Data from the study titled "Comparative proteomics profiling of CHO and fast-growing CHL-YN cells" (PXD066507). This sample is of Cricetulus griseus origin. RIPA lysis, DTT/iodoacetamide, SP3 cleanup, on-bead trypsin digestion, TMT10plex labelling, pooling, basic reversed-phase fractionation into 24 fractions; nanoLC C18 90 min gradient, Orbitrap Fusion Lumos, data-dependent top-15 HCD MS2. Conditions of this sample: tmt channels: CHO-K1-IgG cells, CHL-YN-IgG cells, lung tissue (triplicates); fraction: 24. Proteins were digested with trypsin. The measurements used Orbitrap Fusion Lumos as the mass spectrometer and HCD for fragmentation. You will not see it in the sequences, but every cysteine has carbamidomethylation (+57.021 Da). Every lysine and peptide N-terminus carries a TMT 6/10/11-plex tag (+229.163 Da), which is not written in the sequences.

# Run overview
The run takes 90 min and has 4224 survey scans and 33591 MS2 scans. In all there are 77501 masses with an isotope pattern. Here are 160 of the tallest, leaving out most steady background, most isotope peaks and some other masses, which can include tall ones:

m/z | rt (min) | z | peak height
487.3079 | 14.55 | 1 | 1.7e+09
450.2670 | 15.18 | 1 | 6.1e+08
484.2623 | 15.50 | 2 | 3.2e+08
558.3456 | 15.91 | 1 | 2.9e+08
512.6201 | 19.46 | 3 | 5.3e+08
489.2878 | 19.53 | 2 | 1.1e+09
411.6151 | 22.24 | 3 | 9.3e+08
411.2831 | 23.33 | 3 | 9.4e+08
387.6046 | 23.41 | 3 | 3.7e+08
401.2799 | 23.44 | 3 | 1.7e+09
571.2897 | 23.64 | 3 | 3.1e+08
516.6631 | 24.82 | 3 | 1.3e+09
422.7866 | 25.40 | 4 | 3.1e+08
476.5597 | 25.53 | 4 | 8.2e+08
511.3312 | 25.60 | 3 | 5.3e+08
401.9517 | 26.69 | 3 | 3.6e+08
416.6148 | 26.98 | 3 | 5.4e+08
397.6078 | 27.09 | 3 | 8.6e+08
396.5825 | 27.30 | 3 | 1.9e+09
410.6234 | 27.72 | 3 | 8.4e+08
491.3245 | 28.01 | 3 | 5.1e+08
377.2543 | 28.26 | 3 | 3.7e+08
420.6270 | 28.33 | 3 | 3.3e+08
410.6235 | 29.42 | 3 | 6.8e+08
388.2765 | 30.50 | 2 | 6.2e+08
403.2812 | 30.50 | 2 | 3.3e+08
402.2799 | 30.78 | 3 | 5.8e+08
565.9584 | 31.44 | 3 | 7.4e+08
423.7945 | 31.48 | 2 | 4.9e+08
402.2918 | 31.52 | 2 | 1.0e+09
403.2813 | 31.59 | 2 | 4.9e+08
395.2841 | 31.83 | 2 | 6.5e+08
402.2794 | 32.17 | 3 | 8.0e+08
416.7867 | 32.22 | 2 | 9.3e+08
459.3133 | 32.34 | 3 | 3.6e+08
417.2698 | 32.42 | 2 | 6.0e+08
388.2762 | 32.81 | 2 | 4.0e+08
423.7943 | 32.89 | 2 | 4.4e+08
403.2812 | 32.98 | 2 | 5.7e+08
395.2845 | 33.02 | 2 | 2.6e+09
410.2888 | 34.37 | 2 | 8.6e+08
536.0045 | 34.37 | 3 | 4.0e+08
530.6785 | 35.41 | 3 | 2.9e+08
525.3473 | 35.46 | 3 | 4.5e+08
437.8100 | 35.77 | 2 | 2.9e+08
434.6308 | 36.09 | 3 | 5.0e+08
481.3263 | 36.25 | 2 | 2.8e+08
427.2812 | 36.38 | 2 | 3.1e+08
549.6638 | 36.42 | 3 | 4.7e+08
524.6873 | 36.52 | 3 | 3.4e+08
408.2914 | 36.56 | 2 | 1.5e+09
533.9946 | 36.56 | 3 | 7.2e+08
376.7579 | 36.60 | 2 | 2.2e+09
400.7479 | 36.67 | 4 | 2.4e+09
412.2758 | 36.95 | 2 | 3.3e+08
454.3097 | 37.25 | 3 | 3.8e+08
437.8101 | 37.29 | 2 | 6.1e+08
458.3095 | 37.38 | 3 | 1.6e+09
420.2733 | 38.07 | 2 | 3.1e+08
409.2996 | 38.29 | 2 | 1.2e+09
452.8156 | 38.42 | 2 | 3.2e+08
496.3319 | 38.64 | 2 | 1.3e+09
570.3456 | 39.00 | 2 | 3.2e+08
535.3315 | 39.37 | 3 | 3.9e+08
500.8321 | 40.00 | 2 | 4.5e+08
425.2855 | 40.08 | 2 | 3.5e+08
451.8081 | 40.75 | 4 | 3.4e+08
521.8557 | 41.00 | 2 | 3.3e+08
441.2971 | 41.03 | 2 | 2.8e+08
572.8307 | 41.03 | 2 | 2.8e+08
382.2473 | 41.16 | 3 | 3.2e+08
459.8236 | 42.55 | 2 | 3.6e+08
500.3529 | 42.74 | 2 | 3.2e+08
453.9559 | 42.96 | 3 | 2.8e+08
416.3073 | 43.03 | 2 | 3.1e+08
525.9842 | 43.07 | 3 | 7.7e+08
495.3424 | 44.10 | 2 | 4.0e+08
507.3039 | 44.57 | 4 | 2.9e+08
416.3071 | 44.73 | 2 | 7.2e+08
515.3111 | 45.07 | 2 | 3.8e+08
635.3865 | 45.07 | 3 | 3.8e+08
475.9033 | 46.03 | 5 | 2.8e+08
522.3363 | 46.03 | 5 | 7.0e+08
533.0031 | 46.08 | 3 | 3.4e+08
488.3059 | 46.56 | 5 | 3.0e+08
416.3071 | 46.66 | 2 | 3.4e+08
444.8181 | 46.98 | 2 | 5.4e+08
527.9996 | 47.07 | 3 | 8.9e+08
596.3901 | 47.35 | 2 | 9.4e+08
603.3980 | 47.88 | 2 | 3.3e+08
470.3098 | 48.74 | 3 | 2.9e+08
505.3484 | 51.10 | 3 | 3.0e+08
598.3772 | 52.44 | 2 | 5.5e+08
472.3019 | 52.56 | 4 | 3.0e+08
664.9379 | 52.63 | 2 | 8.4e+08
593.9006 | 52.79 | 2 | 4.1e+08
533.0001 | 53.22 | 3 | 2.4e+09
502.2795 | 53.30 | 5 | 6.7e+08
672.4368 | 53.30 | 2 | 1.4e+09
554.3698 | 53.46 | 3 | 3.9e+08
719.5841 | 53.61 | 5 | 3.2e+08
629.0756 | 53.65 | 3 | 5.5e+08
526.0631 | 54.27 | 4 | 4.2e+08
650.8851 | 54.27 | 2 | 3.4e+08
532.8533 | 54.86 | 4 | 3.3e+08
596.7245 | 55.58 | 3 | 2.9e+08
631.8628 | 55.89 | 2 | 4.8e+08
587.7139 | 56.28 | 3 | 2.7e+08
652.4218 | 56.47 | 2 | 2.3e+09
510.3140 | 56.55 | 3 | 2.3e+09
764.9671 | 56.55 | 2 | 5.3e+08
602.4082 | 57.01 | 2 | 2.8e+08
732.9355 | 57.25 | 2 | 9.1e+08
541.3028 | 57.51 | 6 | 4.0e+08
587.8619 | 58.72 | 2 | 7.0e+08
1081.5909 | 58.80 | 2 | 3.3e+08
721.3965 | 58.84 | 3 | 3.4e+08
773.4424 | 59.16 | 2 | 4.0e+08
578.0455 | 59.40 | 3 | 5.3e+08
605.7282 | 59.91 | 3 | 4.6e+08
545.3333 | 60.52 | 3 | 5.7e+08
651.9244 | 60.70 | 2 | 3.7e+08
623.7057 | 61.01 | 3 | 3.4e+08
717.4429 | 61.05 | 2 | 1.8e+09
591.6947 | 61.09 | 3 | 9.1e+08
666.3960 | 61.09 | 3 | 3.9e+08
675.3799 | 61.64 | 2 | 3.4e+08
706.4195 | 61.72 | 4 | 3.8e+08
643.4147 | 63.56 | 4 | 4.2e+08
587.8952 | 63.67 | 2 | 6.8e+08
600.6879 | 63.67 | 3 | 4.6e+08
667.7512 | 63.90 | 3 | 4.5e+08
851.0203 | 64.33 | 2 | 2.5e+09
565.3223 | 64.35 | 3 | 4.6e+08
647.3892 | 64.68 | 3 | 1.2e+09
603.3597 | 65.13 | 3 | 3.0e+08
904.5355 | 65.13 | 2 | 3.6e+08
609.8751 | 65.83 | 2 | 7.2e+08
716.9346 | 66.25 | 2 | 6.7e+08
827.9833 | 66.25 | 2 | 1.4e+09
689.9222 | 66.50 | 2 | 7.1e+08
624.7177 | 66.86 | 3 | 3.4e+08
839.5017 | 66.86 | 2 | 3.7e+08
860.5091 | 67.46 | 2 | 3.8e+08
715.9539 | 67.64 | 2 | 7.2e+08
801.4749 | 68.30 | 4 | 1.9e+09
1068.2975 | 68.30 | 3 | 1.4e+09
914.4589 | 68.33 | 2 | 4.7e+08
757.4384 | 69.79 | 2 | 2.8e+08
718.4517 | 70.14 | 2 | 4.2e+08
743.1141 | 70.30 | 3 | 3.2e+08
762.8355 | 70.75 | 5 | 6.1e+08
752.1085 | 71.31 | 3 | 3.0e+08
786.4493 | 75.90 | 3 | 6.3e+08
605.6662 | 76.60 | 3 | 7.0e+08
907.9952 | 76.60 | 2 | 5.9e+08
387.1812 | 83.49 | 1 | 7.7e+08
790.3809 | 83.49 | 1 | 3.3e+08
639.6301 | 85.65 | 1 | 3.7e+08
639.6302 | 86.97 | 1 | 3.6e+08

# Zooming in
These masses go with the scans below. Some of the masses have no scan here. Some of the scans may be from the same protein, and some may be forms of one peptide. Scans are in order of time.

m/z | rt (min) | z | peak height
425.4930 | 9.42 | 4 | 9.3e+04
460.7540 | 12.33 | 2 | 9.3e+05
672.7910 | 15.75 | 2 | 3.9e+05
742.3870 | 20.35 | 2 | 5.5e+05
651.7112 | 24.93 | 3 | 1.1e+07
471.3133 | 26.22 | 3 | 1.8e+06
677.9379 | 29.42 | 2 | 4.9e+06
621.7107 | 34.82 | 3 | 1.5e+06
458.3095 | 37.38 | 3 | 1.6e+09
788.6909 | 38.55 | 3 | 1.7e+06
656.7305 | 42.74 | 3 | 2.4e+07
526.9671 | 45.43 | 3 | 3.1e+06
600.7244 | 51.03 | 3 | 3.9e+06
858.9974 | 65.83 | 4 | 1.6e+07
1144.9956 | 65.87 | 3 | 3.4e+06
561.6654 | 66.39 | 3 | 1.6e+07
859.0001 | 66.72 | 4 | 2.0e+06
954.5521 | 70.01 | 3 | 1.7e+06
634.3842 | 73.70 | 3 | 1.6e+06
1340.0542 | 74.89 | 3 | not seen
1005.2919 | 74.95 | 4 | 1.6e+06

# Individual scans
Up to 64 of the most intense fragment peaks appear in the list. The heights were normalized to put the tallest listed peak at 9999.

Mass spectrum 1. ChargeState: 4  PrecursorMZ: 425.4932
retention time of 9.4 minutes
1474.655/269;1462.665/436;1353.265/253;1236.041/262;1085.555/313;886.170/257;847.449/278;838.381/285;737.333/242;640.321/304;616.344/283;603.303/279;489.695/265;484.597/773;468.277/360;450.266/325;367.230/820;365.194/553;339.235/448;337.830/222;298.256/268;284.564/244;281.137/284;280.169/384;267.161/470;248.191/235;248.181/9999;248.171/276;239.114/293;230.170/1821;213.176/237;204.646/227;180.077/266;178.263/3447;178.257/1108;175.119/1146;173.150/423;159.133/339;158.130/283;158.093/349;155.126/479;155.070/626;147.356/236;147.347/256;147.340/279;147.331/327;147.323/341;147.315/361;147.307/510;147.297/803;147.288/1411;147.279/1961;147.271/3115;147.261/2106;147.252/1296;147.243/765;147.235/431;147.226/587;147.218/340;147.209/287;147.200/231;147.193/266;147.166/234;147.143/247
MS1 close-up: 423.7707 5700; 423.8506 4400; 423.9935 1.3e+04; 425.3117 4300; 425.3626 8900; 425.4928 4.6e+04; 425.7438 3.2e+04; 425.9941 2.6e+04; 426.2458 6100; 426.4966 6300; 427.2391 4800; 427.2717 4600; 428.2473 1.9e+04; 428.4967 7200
Interpreted peaks: no ion series assigned
Rank 1: none found

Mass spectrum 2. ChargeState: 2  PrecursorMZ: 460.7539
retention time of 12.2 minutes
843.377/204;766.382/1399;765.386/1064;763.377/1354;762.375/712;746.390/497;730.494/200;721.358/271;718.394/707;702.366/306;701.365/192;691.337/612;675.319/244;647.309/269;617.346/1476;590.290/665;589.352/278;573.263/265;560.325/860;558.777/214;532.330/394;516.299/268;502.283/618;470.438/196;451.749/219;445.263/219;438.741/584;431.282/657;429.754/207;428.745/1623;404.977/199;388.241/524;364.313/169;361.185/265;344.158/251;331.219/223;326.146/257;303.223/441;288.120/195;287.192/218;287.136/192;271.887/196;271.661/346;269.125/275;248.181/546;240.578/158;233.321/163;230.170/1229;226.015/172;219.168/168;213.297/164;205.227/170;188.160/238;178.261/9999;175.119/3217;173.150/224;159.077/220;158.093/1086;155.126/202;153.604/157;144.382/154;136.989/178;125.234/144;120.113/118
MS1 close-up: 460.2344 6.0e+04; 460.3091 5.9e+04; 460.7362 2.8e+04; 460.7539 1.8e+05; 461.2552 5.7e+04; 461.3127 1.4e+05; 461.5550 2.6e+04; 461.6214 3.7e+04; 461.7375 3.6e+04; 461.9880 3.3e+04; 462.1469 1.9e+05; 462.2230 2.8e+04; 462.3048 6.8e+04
Interpreted peaks: 158.09 y1-NH3, 175.12 y1, 230.17 whole tag, 287.14 y2-NH3, 288.12 internal-TGE, 303.22 a1, 331.22 b1, 344.16 y3-NH3, 361.19 y3, 388.24 b2, 431.28 a3, 451.75 precursor-H2O++, 532.33 a4, 560.33 b4, 573.26 y6-NH3, 589.35 a5, 590.29 y6, 617.35 b5, 718.39 a6, 746.39 b6
Rank 1: TGATGER
Est. probability: 0.85
Alternatives: none close

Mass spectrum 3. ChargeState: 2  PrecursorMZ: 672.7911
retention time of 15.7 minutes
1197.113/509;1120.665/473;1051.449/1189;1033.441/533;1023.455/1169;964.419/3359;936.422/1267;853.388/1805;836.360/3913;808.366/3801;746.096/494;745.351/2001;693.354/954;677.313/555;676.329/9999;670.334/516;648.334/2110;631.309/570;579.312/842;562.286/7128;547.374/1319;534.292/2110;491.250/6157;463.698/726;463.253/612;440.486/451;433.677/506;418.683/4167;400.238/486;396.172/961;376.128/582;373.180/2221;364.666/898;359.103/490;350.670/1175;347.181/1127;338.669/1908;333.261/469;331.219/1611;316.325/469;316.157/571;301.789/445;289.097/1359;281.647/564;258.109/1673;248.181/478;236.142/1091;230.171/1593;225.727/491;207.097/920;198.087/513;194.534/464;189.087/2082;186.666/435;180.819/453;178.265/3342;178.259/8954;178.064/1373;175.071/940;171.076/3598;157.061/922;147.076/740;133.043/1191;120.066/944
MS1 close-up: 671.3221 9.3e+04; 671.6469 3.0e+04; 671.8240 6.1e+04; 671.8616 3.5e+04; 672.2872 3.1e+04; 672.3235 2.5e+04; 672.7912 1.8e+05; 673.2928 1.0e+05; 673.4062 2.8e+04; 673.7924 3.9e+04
Interpreted peaks: 120.07 y1, 133.04 Imm-C(cam), 189.09 y2-H2O, 207.10 y2, 230.17 whole tag, 331.22 b1, 376.13 internal-CQS, 463.25 a2, 491.25 b2, 534.29 a3, 562.29 b3, 648.33 a4, 676.33 b4, 808.37 a5, 836.36 b5, 936.42 a6, 964.42 b6, 1023.46 a7, 1033.44 b7-H2O, 1051.45 b7
Rank 1: TCANCQSSST
Est. probability: 0.99
Alternatives: none close

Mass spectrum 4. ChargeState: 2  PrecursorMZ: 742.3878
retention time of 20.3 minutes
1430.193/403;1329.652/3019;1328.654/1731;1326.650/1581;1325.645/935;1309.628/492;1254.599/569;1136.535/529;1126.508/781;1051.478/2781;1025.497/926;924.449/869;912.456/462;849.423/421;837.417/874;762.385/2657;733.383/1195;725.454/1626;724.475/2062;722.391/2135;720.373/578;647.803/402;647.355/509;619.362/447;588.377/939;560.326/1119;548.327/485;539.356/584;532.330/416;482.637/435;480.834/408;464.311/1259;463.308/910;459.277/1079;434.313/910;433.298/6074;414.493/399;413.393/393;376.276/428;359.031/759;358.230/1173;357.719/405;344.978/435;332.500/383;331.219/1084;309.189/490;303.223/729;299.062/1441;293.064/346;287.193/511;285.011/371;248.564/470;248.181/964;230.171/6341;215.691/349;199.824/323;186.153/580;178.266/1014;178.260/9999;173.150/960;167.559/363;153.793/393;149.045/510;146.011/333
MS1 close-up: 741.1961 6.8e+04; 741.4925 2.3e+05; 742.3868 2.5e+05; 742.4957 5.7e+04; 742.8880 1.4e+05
Interpreted peaks: 230.17 whole tag, 303.22 a1, 331.22 b1, 376.28 y1, 433.30 y2, 459.28 b2, 532.33 a3, 548.33 y3, 560.33 b3, 619.36 a4, 647.36 b4, 722.39 y5, 733.38 precursor-H2O++, 762.39 b5, 837.42 y6, 849.42 b6, 924.45 y7, 1025.50 y8, 1051.48 b8, 1136.54 y9-NH3
Rank 1: TQTSDSSDGK
Est. probability: 0.99
Alternatives: none close

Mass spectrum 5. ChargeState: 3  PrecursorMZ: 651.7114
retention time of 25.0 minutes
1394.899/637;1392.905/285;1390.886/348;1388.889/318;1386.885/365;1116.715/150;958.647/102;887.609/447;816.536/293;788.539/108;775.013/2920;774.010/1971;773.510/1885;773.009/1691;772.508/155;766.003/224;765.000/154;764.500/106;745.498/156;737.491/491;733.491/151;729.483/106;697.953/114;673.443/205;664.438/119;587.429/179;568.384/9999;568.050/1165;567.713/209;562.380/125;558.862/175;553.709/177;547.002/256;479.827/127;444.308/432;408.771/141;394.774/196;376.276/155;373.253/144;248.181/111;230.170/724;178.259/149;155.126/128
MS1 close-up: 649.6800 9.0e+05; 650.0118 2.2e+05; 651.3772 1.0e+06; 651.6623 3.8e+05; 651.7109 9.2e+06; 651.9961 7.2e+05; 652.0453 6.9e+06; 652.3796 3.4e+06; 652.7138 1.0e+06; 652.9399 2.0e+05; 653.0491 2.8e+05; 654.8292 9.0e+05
Interpreted peaks: no ion series assigned
Rank 1: unknown

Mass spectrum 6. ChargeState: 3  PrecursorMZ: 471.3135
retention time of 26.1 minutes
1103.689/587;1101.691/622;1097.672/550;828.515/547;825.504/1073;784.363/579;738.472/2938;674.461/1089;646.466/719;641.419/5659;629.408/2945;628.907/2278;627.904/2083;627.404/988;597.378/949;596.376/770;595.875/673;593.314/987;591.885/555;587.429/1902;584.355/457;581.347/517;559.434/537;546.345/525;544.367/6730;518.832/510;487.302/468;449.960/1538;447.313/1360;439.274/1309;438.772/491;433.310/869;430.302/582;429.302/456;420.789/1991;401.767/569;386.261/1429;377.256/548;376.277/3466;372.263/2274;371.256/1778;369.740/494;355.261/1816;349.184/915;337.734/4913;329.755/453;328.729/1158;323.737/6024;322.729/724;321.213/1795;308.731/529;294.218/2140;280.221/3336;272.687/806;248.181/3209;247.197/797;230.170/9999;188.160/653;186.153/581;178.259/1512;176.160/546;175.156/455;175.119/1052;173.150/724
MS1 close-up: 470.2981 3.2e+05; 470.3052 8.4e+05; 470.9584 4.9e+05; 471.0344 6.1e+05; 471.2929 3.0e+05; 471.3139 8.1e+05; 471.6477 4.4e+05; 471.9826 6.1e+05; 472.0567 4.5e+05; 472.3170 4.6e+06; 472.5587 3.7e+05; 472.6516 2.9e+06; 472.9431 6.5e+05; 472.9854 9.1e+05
Interpreted peaks: 230.17 whole tag, 272.69 y3++, 294.22 b1++, 321.21 y4++, 328.73 b2-H2O++, 337.73 b2++, 369.74 y5++, 376.28 y1, 377.26 b3-H2O++, 386.26 b3++, 429.30 y2-H2O, 447.31 y2, 518.83 b6++, 544.37 y3, 559.43 a1, 587.43 b1, 641.42 y4, 646.47 a2, 674.46 b2, 738.47 y5, 825.50 y6
Rank 1: KSPPPAK
Est. probability: 0.99
Alternatives: none close

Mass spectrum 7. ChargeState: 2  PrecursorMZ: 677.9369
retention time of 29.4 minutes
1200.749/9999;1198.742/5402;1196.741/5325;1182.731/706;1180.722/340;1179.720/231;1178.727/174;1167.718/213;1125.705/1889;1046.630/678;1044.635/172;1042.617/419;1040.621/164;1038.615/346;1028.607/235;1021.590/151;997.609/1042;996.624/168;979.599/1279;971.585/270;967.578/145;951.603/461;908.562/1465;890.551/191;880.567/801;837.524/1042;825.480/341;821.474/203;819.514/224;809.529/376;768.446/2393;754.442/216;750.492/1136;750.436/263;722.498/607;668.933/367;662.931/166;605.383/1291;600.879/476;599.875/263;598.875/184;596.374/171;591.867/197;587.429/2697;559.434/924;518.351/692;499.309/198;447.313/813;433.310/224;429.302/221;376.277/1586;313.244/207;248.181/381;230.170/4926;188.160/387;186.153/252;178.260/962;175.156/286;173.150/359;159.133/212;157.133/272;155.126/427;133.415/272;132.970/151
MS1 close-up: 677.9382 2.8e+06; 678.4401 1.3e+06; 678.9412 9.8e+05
Interpreted peaks: no ion series assigned
Rank 1: unknown

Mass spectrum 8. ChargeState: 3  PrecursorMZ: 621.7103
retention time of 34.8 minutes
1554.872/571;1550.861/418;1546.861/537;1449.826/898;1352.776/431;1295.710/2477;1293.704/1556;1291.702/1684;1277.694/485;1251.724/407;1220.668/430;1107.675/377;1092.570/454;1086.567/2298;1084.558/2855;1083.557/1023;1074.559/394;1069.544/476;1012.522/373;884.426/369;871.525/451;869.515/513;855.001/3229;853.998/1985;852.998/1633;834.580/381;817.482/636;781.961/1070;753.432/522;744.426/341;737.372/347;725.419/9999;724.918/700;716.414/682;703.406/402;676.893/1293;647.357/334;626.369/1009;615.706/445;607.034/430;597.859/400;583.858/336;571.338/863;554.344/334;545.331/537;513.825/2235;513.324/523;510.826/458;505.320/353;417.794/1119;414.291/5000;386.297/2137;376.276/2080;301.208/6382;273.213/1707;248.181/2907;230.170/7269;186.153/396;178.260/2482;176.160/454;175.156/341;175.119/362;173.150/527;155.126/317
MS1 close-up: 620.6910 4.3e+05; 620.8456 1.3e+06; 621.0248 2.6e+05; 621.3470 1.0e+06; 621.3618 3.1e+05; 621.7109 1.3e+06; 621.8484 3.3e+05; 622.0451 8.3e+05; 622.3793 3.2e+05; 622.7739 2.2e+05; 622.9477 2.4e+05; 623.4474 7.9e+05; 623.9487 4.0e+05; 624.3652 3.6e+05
Interpreted peaks: 230.17 whole tag, 273.21 a1, 301.21 b1, 376.28 y1, 386.30 a2, 414.29 b2, 417.79 y3++, 510.83 y5++, 554.34 y6++, 597.86 y7++, 615.71 precursor-H2O+++, 626.37 y8++, 676.89 y9++, 716.41 y10-H2O++, 725.42 y10++, 744.43 b11++, 781.96 y11++, 834.58 y3, 1107.68 y6, 1251.72 y8, 1352.78 y9, 1449.83 y10
Rank 1: AIPTGSSGETKK
Est. probability: 0.99
Alternatives: none close

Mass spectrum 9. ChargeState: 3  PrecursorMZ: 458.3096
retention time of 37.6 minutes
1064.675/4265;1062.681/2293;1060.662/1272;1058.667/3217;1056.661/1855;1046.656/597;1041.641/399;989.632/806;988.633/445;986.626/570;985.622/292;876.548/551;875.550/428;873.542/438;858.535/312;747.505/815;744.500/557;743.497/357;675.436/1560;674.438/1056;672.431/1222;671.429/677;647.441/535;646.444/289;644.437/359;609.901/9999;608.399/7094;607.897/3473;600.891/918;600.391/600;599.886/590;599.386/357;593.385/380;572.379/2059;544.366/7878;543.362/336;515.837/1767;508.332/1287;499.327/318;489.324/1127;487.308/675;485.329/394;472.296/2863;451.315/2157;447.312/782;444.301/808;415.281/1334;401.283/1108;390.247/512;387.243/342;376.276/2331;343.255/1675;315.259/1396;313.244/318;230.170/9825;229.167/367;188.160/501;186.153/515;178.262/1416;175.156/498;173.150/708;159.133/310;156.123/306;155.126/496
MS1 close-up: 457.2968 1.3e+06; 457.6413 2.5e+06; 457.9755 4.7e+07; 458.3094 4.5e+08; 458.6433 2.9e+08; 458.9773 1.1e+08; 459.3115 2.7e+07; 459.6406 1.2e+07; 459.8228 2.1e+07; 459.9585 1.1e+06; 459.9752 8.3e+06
Interpreted peaks: no ion series assigned
Rank 1: no peptide assigned

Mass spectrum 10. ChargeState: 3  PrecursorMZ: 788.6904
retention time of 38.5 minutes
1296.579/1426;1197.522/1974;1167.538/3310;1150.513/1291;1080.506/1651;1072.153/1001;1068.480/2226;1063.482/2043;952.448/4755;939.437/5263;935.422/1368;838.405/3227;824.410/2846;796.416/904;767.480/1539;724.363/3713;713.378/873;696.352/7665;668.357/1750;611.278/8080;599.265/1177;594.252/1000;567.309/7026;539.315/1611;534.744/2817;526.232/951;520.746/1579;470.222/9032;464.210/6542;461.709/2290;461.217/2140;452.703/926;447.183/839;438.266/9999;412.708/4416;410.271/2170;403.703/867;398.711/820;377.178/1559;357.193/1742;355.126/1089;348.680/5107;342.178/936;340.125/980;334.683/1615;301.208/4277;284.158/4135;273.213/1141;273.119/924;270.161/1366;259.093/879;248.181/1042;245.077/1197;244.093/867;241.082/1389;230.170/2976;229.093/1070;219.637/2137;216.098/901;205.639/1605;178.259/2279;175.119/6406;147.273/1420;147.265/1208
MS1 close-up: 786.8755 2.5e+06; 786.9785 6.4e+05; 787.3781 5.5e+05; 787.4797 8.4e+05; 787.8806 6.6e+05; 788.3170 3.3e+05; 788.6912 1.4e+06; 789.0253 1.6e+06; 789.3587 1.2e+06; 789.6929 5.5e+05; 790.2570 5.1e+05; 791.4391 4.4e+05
Interpreted peaks: 175.12 y1, 216.10 internal-SQ, 219.64 b2++, 229.09 internal-NN, 230.17 whole tag, 241.08 internal-EE-H2O, 244.09 internal-QD, 245.08 internal-DE, 259.09 internal-EE, 273.12 y2-NH3, 273.21 a1, 284.16 b3++, 301.21 b1, 342.18 internal-NNL, 348.68 b4++, 377.18 y3, 403.70 b5-H2O++, 410.27 a2, 412.71 b5++, 438.27 b2, 447.18 y4-NH3, 461.22 b6-H2O++, 461.71 b6-NH3++, 464.21 y4, 470.22 b6++, 526.23 b7-NH3++, 534.74 b7++, 539.32 a3, 567.31 b3, 594.25 y5-NH3, 599.27 b8++, 611.28 y5, 668.36 a4, 696.35 b4, 724.36 y6, 796.42 a5, 824.41 b5, 838.41 y7, 935.42 y8-NH3, 939.44 b6, 952.45 y8, 1063.48 y9-NH3, 1068.48 b7, 1080.51 y9, 1150.51 y10-NH3, 1167.54 y10, 1197.52 b8, 1296.58 y11
Rank 1: AHEEQDEESQNNLFSSDR
Est. probability: 0.99
Alternatives: none close

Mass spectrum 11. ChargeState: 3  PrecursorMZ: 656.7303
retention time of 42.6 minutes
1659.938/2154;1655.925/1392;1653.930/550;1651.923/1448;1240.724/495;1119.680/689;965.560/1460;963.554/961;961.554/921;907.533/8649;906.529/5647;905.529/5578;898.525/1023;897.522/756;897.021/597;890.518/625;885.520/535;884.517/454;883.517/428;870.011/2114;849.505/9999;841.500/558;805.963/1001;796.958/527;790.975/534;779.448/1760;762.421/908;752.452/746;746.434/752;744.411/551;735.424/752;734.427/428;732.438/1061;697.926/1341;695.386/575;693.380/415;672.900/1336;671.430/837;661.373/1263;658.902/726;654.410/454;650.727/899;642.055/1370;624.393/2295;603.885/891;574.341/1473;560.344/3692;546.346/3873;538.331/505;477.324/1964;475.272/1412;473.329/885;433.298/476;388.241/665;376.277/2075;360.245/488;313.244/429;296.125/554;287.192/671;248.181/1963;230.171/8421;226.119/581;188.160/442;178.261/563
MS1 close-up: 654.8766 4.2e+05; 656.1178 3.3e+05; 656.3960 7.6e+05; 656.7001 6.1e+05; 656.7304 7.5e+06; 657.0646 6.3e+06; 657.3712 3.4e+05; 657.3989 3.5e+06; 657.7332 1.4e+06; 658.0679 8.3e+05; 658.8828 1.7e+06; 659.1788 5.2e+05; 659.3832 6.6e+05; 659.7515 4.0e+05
Interpreted peaks: 230.17 whole tag, 287.19 b1, 360.25 a2, 376.28 y1, 388.24 b2, 475.27 b3, 477.32 y2, 546.35 a4, 560.34 b7++, 574.34 b4, 603.89 y6++, 624.39 y3, 650.73 precursor-H2O+++, 654.41 y7++, 661.37 b5, 672.90 b9++, 697.93 y8++, 734.43 a6, 735.42 y4-NH3, 744.41 b6-H2O, 746.43 b10++, 752.45 y4, 762.42 b6, 790.98 y10++, 796.96 b11++, 841.50 y11++, 849.51 y5, 1119.68 b7
Rank 1: GTSVSTKPQFTK
Est. probability: 0.99
Alternatives: none close

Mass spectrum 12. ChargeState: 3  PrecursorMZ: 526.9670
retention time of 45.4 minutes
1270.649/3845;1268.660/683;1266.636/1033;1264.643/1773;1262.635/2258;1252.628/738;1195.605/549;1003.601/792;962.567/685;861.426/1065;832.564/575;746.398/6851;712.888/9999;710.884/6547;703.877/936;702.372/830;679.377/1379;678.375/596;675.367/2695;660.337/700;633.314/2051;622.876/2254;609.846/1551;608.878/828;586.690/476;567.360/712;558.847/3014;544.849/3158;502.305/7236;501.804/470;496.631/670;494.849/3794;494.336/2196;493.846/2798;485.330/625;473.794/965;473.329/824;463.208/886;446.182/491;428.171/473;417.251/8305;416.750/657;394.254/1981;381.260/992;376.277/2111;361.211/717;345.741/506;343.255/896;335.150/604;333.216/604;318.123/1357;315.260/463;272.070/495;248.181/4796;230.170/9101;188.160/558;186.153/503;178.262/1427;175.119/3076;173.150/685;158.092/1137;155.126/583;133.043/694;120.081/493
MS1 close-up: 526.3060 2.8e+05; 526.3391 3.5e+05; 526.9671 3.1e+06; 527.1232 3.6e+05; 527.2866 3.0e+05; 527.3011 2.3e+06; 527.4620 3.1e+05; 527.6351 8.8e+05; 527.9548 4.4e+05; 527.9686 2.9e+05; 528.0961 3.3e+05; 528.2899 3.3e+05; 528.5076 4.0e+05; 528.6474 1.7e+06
Interpreted peaks: 133.04 Imm-C(cam), 158.09 y1-NH3, 175.12 y1, 230.17 whole tag, 318.12 y2-NH3, 333.22 a1, 335.15 y2, 361.21 b1, 417.25 b3++, 446.18 y3-NH3, 463.21 y3, 473.79 b4++, 502.31 b5++, 558.85 b6++, 609.85 y8++, 622.88 b7++, 633.31 y5, 746.40 y6, 861.43 y7, 1003.60 b5
Rank 1: MKDLGIQCR
Est. probability: 0.99
Alternatives: none close

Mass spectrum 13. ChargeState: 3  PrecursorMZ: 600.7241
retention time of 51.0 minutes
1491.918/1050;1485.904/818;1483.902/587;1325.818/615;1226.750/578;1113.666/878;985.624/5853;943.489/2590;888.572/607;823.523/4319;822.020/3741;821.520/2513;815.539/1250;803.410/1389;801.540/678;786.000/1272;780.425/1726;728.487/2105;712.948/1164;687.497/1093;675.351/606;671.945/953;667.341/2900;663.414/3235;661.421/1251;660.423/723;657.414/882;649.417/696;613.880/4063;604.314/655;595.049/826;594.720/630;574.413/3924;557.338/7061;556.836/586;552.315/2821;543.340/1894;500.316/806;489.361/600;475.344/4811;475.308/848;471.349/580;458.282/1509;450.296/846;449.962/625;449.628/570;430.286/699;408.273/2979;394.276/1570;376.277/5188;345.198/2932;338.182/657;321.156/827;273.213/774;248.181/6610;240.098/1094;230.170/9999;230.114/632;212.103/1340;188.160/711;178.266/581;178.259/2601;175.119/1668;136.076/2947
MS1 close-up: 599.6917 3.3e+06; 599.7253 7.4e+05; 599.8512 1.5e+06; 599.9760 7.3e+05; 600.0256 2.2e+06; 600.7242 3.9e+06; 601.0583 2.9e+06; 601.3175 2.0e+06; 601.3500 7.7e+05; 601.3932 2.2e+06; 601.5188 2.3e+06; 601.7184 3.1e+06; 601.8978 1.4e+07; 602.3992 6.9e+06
Interpreted peaks: 230.17 whole tag, 345.20 b1, 376.28 y1, 408.27 b3++, 430.29 a2, 458.28 b2, 471.35 internal-LK, 475.34 y2, 500.32 b5++, 557.34 b6++, 574.41 y3, 594.72 precursor-H2O+++, 595.05 precursor-NH3+++, 613.88 b7++, 663.41 b8++, 671.95 y8++, 687.50 y4, 712.95 b9++, 728.49 y9++, 801.54 y5, 815.54 b3, 888.57 y6, 985.62 y7, 1113.67 b6, 1226.75 b7, 1325.82 b8
Rank 1: DLKPSNIVVK
Est. probability: 0.99
Alternatives: none close

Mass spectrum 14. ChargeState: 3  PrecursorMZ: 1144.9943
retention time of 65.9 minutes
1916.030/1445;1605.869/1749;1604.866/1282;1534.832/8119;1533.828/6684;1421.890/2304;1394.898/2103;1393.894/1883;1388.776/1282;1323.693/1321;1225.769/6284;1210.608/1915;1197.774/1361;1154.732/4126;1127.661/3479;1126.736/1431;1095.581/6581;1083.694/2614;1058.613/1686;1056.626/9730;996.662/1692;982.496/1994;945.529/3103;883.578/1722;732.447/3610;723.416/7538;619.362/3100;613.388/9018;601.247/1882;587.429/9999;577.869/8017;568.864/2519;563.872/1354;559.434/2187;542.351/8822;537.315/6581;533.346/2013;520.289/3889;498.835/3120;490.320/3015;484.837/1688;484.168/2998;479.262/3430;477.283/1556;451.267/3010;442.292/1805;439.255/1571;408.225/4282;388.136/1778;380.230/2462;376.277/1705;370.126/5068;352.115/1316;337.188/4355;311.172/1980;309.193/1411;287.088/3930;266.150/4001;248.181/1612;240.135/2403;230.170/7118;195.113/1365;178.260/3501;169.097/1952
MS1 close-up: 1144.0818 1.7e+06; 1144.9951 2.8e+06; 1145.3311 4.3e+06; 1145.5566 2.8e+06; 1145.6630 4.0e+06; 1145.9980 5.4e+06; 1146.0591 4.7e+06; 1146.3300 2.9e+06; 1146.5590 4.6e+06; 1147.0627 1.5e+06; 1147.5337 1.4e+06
Interpreted peaks: 169.10 internal-PA, 195.11 internal-PP, 230.17 whole tag, 240.14 internal-PAA, 266.15 internal-PPA, 311.17 internal-PAAA, 337.19 internal-PPAA, 408.23 internal-PPAAA, 439.26 internal-PLLD, 442.29 b5++, 479.26 internal-PPAAAA, 490.32 b6-NH3++, 498.84 b6++, 520.29 y5-NH3, 533.35 b7-H2O++, 537.32 y5, 542.35 b7++, 559.43 a1, 568.86 b8-H2O++, 577.87 b8++, 587.43 b1, 613.39 b9++, 619.36 y6-NH3, 723.42 y7, 883.58 b5, 982.50 y10, 996.66 b6, 1083.69 b7, 1095.58 y11, 1126.74 a8, 1154.73 b8, 1197.77 a9, 1210.61 y12, 1225.77 b9, 1323.69 y13, 1393.89 a11, 1394.90 a11 isotope, 1421.89 b11, 1533.83 y15, 1534.83 y15 isotope, 1604.87 y16, 1605.87 y16 isotope
Rank 1: KPAAGLSAAPVPPAAAAPLLDLGSDSVPPAPR
Est. probability: 0.90
Alternatives: none close

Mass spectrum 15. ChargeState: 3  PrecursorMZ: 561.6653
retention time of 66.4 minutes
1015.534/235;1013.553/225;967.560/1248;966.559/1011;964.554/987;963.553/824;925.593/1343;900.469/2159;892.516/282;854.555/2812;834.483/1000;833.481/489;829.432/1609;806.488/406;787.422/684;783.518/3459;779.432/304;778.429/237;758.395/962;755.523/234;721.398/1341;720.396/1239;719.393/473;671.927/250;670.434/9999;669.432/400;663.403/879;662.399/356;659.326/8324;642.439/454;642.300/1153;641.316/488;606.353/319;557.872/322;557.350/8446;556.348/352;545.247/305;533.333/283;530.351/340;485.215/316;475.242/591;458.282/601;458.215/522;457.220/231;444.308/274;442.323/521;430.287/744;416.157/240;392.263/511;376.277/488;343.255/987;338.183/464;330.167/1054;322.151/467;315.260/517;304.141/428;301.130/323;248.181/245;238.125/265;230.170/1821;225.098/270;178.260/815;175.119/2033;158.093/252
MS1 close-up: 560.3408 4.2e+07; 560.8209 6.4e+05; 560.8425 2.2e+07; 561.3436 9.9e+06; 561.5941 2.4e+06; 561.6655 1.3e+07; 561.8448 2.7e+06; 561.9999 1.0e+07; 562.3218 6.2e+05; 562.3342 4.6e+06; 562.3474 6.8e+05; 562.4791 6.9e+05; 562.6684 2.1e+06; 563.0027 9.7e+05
Interpreted peaks: 158.09 y1-NH3, 175.12 y1, 225.10 internal-SH, 230.17 whole tag, 238.13 y3++, 301.13 internal-HY, 304.14 internal-PSH-H2O, 315.26 a1, 322.15 internal-PSH, 330.17 y5++, 338.18 y2, 343.26 b1, 442.32 b2, 458.22 y3-NH3, 475.24 y3, 485.22 internal-PSHY, 545.25 y4-NH3, 557.35 b3, 641.32 y5-H2O, 642.30 y5-NH3, 642.44 a4, 659.33 y5, 670.43 b4, 755.52 a5, 758.40 y6, 783.52 b5, 829.43 y7, 854.56 b6, 900.47 y8, 925.59 b7, 1013.55 y9
Rank 1: LVDIIAAVPSHYR
Est. probability: 0.99
Alternatives: none close

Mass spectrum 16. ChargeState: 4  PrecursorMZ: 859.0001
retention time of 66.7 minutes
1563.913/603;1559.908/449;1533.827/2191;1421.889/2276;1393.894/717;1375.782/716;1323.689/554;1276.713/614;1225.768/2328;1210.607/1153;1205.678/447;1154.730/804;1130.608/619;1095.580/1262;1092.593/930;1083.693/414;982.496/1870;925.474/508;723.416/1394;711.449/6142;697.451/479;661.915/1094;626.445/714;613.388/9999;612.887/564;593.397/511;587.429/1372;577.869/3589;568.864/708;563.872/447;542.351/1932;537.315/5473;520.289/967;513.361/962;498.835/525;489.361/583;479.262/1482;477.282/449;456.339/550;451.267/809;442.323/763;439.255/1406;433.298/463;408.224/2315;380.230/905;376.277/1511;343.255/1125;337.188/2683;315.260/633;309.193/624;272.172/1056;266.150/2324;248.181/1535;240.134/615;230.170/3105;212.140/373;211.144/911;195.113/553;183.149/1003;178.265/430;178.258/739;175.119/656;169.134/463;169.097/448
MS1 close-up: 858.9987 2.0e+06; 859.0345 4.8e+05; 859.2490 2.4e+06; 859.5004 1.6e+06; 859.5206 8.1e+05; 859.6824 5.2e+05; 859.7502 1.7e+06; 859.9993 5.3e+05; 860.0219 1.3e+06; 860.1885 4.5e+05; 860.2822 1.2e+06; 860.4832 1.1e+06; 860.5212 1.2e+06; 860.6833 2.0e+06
Same neutral mass as scan 14, in a different charge state. Recurring here: that scan's b11, y5, y7, y10, y11, y12, y13 and y15.
Interpreted peaks: 169.10 internal-PA, 175.12 y1, 183.15 internal-PL-CO, 195.11 internal-PP, 211.14 internal-PL, 230.17 whole tag, 240.13 internal-PAA, 266.15 internal-PPA, 272.17 y2, 337.19 internal-PPAA, 408.22 internal-PPAAA, 439.26 internal-PLLD, 479.26 internal-PPAAAA, 498.84 b6++, 520.29 y5-NH3, 537.32 y5, 542.35 b7++, 568.86 b8-H2O++, 577.87 b8++, 587.43 b1, 613.39 b9++, 661.92 b10++, 711.45 b11++, 723.42 y7, 925.47 y9, 982.50 y10, 1083.69 b7, 1095.58 y11, 1154.73 b8, 1210.61 y12, 1225.77 b9, 1323.69 y13, 1393.89 a11, 1421.89 b11, 1533.83 y15
Rank 1: KPAAGLSAAPVPPAAAAPLLDLGSDSVPPAPR
Est. probability: 0.99
Alternatives: none close

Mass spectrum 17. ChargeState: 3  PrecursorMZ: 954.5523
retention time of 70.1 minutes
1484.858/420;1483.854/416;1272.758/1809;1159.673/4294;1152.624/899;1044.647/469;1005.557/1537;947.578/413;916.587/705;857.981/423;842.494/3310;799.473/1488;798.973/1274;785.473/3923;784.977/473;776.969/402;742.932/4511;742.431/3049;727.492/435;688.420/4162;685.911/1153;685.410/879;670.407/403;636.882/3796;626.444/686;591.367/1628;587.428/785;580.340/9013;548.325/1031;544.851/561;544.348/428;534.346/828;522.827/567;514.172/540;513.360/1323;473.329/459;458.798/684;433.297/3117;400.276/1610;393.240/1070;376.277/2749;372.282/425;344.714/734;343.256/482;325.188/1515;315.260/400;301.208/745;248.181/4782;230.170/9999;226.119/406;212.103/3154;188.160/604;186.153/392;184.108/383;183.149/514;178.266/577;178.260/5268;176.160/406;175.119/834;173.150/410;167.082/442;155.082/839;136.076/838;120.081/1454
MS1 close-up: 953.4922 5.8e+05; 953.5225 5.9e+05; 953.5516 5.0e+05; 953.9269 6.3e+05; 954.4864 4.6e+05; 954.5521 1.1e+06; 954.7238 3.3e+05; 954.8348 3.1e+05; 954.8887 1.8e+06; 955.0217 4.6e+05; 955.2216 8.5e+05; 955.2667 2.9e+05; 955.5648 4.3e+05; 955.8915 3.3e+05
Interpreted peaks: 120.08 Imm-F, 136.08 Imm-Y, 155.08 internal-GP, 184.11 internal-PN-CO, 212.10 internal-PN, 230.17 whole tag, 325.19 internal-LPN, 344.71 y5++, 376.28 y1, 393.24 y6++, 433.30 y2, 458.80 b4++, 522.83 b6++, 534.35 y3, 580.34 b7++, 587.43 b1, 591.37 y4, 636.88 b8++, 670.41 y5-H2O, 685.41 b9++, 685.91 b9++ isotope, 688.42 y5, 742.43 b10++, 742.93 b10++ isotope, 785.47 y6, 798.97 b11++, 799.47 b11++ isotope, 842.49 y7, 916.59 b4, 1005.56 y8, 1044.65 b6, 1152.62 y9, 1159.67 b7, 1272.76 b8, 1483.85 b10, 1484.86 b10 isotope
Rank 1: KSLEGADLPNLLFYGPPGTGK
Est. probability: 0.99
Alternatives: none close

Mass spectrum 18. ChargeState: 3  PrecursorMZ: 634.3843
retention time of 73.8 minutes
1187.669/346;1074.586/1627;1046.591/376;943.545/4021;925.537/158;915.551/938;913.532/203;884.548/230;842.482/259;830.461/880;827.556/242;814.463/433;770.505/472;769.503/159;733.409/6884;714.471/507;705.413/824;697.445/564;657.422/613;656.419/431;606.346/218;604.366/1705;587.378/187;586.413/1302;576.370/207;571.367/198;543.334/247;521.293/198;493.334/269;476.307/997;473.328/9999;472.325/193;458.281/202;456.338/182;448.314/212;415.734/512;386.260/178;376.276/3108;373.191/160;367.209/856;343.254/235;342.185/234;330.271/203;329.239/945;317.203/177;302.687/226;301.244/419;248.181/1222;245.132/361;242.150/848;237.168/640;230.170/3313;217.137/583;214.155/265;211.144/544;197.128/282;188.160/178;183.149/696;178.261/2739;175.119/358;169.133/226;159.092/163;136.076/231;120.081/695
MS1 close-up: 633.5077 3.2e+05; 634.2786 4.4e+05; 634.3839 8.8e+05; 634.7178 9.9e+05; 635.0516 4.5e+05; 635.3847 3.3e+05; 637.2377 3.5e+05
Interpreted peaks: 120.08 Imm-F, 183.15 internal-PL-CO, 211.14 internal-PL, 214.16 internal-LQ-CO, 217.14 internal-LM-CO, 230.17 whole tag, 237.17 y2++, 242.15 internal-LQ, 245.13 internal-LM, 301.24 a1, 329.24 b1, 342.19 internal-PLM, 373.19 internal-MLQ, 376.28 y1, 448.31 a2, 473.33 y2, 476.31 b2, 576.37 a3, 586.41 y3, 604.37 b3, 697.45 y4-NH3, 705.41 a4, 714.47 y4, 733.41 b4, 827.56 y5, 830.46 b5, 915.55 a6, 925.54 b6-H2O, 943.55 b6, 1046.59 a7, 1074.59 b7, 1187.67 b8
Rank 1: VFQEPLMLQLPK
Est. probability: 0.99
Alternatives: none close

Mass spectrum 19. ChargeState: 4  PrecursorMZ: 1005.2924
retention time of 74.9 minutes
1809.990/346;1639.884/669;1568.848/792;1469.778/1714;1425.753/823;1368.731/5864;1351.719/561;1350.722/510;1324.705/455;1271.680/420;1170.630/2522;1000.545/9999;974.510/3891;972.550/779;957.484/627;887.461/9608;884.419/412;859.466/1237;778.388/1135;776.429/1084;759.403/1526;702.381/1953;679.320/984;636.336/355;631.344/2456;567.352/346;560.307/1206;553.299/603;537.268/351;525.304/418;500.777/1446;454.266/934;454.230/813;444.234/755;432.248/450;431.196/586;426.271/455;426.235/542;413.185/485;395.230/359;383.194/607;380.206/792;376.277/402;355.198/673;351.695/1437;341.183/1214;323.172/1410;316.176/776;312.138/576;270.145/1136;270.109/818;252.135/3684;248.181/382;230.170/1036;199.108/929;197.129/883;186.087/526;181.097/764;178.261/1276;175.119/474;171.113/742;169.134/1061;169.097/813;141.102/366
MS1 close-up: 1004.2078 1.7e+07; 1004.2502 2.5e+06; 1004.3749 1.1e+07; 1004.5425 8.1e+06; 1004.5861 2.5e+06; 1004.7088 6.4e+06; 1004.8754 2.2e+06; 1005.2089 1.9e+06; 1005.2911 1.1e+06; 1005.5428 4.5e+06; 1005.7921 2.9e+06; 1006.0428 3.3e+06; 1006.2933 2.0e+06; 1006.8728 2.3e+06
Interpreted peaks: 141.10 internal-PA-CO, 169.10 internal-PA, 169.13 internal-PV-CO, 171.11 internal-GL, 175.12 y1, 181.10 internal-PT-H2O, 186.09 internal-GQ, 197.13 internal-PV, 199.11 internal-PT, 230.17 whole tag, 252.14 internal-PAT-H2O, 270.11 internal-PDG, 270.15 internal-PAT, 341.18 internal-PATA, 383.19 internal-PDGL, 395.23 internal-PTPV, 431.20 internal-PTMT, 432.25 b2, 454.23 internal-PDGLA, 454.27 internal-PATAL, 553.30 internal-PDGLAV, 560.31 b3, 567.35 internal-PATALL, 631.34 b4, 679.32 y6, 702.38 b5, 759.40 b6, 778.39 y7, 859.47 a7, 887.46 b7, 957.48 y9-NH3, 972.55 a8, 974.51 y9, 1000.55 b8, 1170.63 y11, 1271.68 y12, 1350.72 y13-H2O, 1351.72 y13-H2O isotope, 1368.73 y13, 1425.75 y28++, 1469.78 y14, 1568.85 y15, 1639.88 y16, 1809.99 y18
Rank 1: AMQAAGQIPATALLPTMTPDGLAVTPTPVPVVGSQMTR
Est. probability: 0.99
Alternatives: none close

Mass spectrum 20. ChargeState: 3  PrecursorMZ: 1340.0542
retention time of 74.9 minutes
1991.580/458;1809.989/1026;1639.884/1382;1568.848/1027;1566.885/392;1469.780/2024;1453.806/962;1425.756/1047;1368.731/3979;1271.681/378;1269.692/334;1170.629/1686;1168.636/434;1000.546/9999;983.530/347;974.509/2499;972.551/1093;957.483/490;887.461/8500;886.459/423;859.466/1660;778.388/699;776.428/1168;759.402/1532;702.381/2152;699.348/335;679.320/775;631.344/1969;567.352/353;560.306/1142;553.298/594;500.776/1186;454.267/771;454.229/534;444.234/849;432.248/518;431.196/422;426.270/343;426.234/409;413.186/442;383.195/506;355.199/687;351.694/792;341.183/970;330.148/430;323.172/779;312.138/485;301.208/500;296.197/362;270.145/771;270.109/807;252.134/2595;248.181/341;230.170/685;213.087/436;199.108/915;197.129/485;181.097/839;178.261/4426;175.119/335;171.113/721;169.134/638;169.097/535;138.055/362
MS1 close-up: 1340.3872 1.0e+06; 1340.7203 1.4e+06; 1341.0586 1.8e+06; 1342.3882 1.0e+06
The same neutral mass as scan 19, at another charge and at about the same time. Recurring here: that scan's y11, y12, y13, y14, y15, y16, y18 and y28++.
Interpreted peaks: 169.10 internal-PA, 169.13 internal-PV-CO, 171.11 internal-GL, 175.12 y1, 181.10 internal-PT-H2O, 197.13 internal-PV, 199.11 internal-PT, 213.09 internal-PD, 230.17 whole tag, 252.13 internal-PAT-H2O, 270.11 internal-PDG, 270.15 internal-PAT, 296.20 internal-VPV, 301.21 b1, 312.14 internal-PTM-H2O, 330.15 internal-PTM, 341.18 internal-PATA, 383.20 internal-PDGL, 431.20 internal-PTMT, 432.25 b2, 454.23 internal-PDGLA, 454.27 internal-PATAL, 553.30 internal-PDGLAV, 560.31 b3, 567.35 internal-PATALL, 631.34 b4, 679.32 y6, 702.38 b5, 759.40 b6, 778.39 y7, 859.47 a7, 887.46 b7, 957.48 y9-NH3, 972.55 a8, 974.51 y9, 1000.55 b8, 1168.64 b10, 1170.63 y11, 1269.69 b11, 1271.68 y12, 1368.73 y13, 1425.76 y28++, 1453.81 b13, 1469.78 y14, 1566.89 b14, 1568.85 y15, 1639.88 y16, 1809.99 y18
Rank 1: AMQAAGQIPATALLPTMTPDGLAVTPTPVPVVGSQMTR
Est. probability: 0.99
Alternatives: none close

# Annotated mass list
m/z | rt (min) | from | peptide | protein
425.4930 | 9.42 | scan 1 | no label | -
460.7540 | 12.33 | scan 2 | TGATGER | Kinesin-like protein KIF21A (A0A061IJS3)
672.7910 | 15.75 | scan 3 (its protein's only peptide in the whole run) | TCANCQSSST | Slc30a4 (rests on one peptide)
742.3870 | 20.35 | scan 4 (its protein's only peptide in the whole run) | TQTSDSSDGK | Biorientation of chromosomes in cell division protein 1 (A0A061IIC1) (rests on one peptide)
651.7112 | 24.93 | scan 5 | no label | -
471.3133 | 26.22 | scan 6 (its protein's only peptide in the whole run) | KSPPPAK | Sirt2 (rests on one peptide)
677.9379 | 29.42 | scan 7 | no label | -
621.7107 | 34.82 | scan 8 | AIPTGSSGETKK | Replication factor C subunit 4 (A0A061I5N6)
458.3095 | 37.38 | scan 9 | no label | -
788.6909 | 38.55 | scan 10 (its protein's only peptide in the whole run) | AHEEQDEESQNNLFSSDR | Kif14 (rests on one peptide)
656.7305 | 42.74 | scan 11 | GTSVSTKPQFTK | Replication factor C subunit 4 (A0A061I5N6)
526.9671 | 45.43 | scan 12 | MKDLGIQCR | Elp3
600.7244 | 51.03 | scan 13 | DLKPSNIVVK | Stress-activated protein kinase JNK (A0A8C2M916)
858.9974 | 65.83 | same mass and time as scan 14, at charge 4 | KPAAGLSAAPVPPAAAAPLLDLGSDSVPPAPR | Rtn4
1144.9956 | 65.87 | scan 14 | KPAAGLSAAPVPPAAAAPLLDLGSDSVPPAPR | Rtn4
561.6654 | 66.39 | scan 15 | LVDIIAAVPSHYR | Elp3
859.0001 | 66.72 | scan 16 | KPAAGLSAAPVPPAAAAPLLDLGSDSVPPAPR | Rtn4
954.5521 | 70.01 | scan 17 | KSLEGADLPNLLFYGPPGTGK | Replication factor C subunit 4 (A0A061I5N6)
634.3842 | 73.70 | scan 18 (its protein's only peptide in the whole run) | VFQEPLMLQLPK | Cathepsin L (G3INC5) (rests on one peptide)
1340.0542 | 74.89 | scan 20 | AMQAAGQIPATALLPTMTPDGLAVTPTPVPVVGSQMTR | U2af2
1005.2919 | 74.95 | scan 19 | AMQAAGQIPATALLPTMTPDGLAVTPTPVPVVGSQMTR | U2af2

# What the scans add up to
- Scans 8, 11 and 17: 3 peptides of Replication factor C subunit 4 (H671_4g13170, A0A061I5N6). These scans cover residues 63-74, 77-88 and 118-138 of its 418 residues.
- Scans 12 and 15: 2 peptides of Elongator complex protein 3 (Elp3, G3I6L2). These scans cover residues 66-78 and 400-408 of its 556 residues.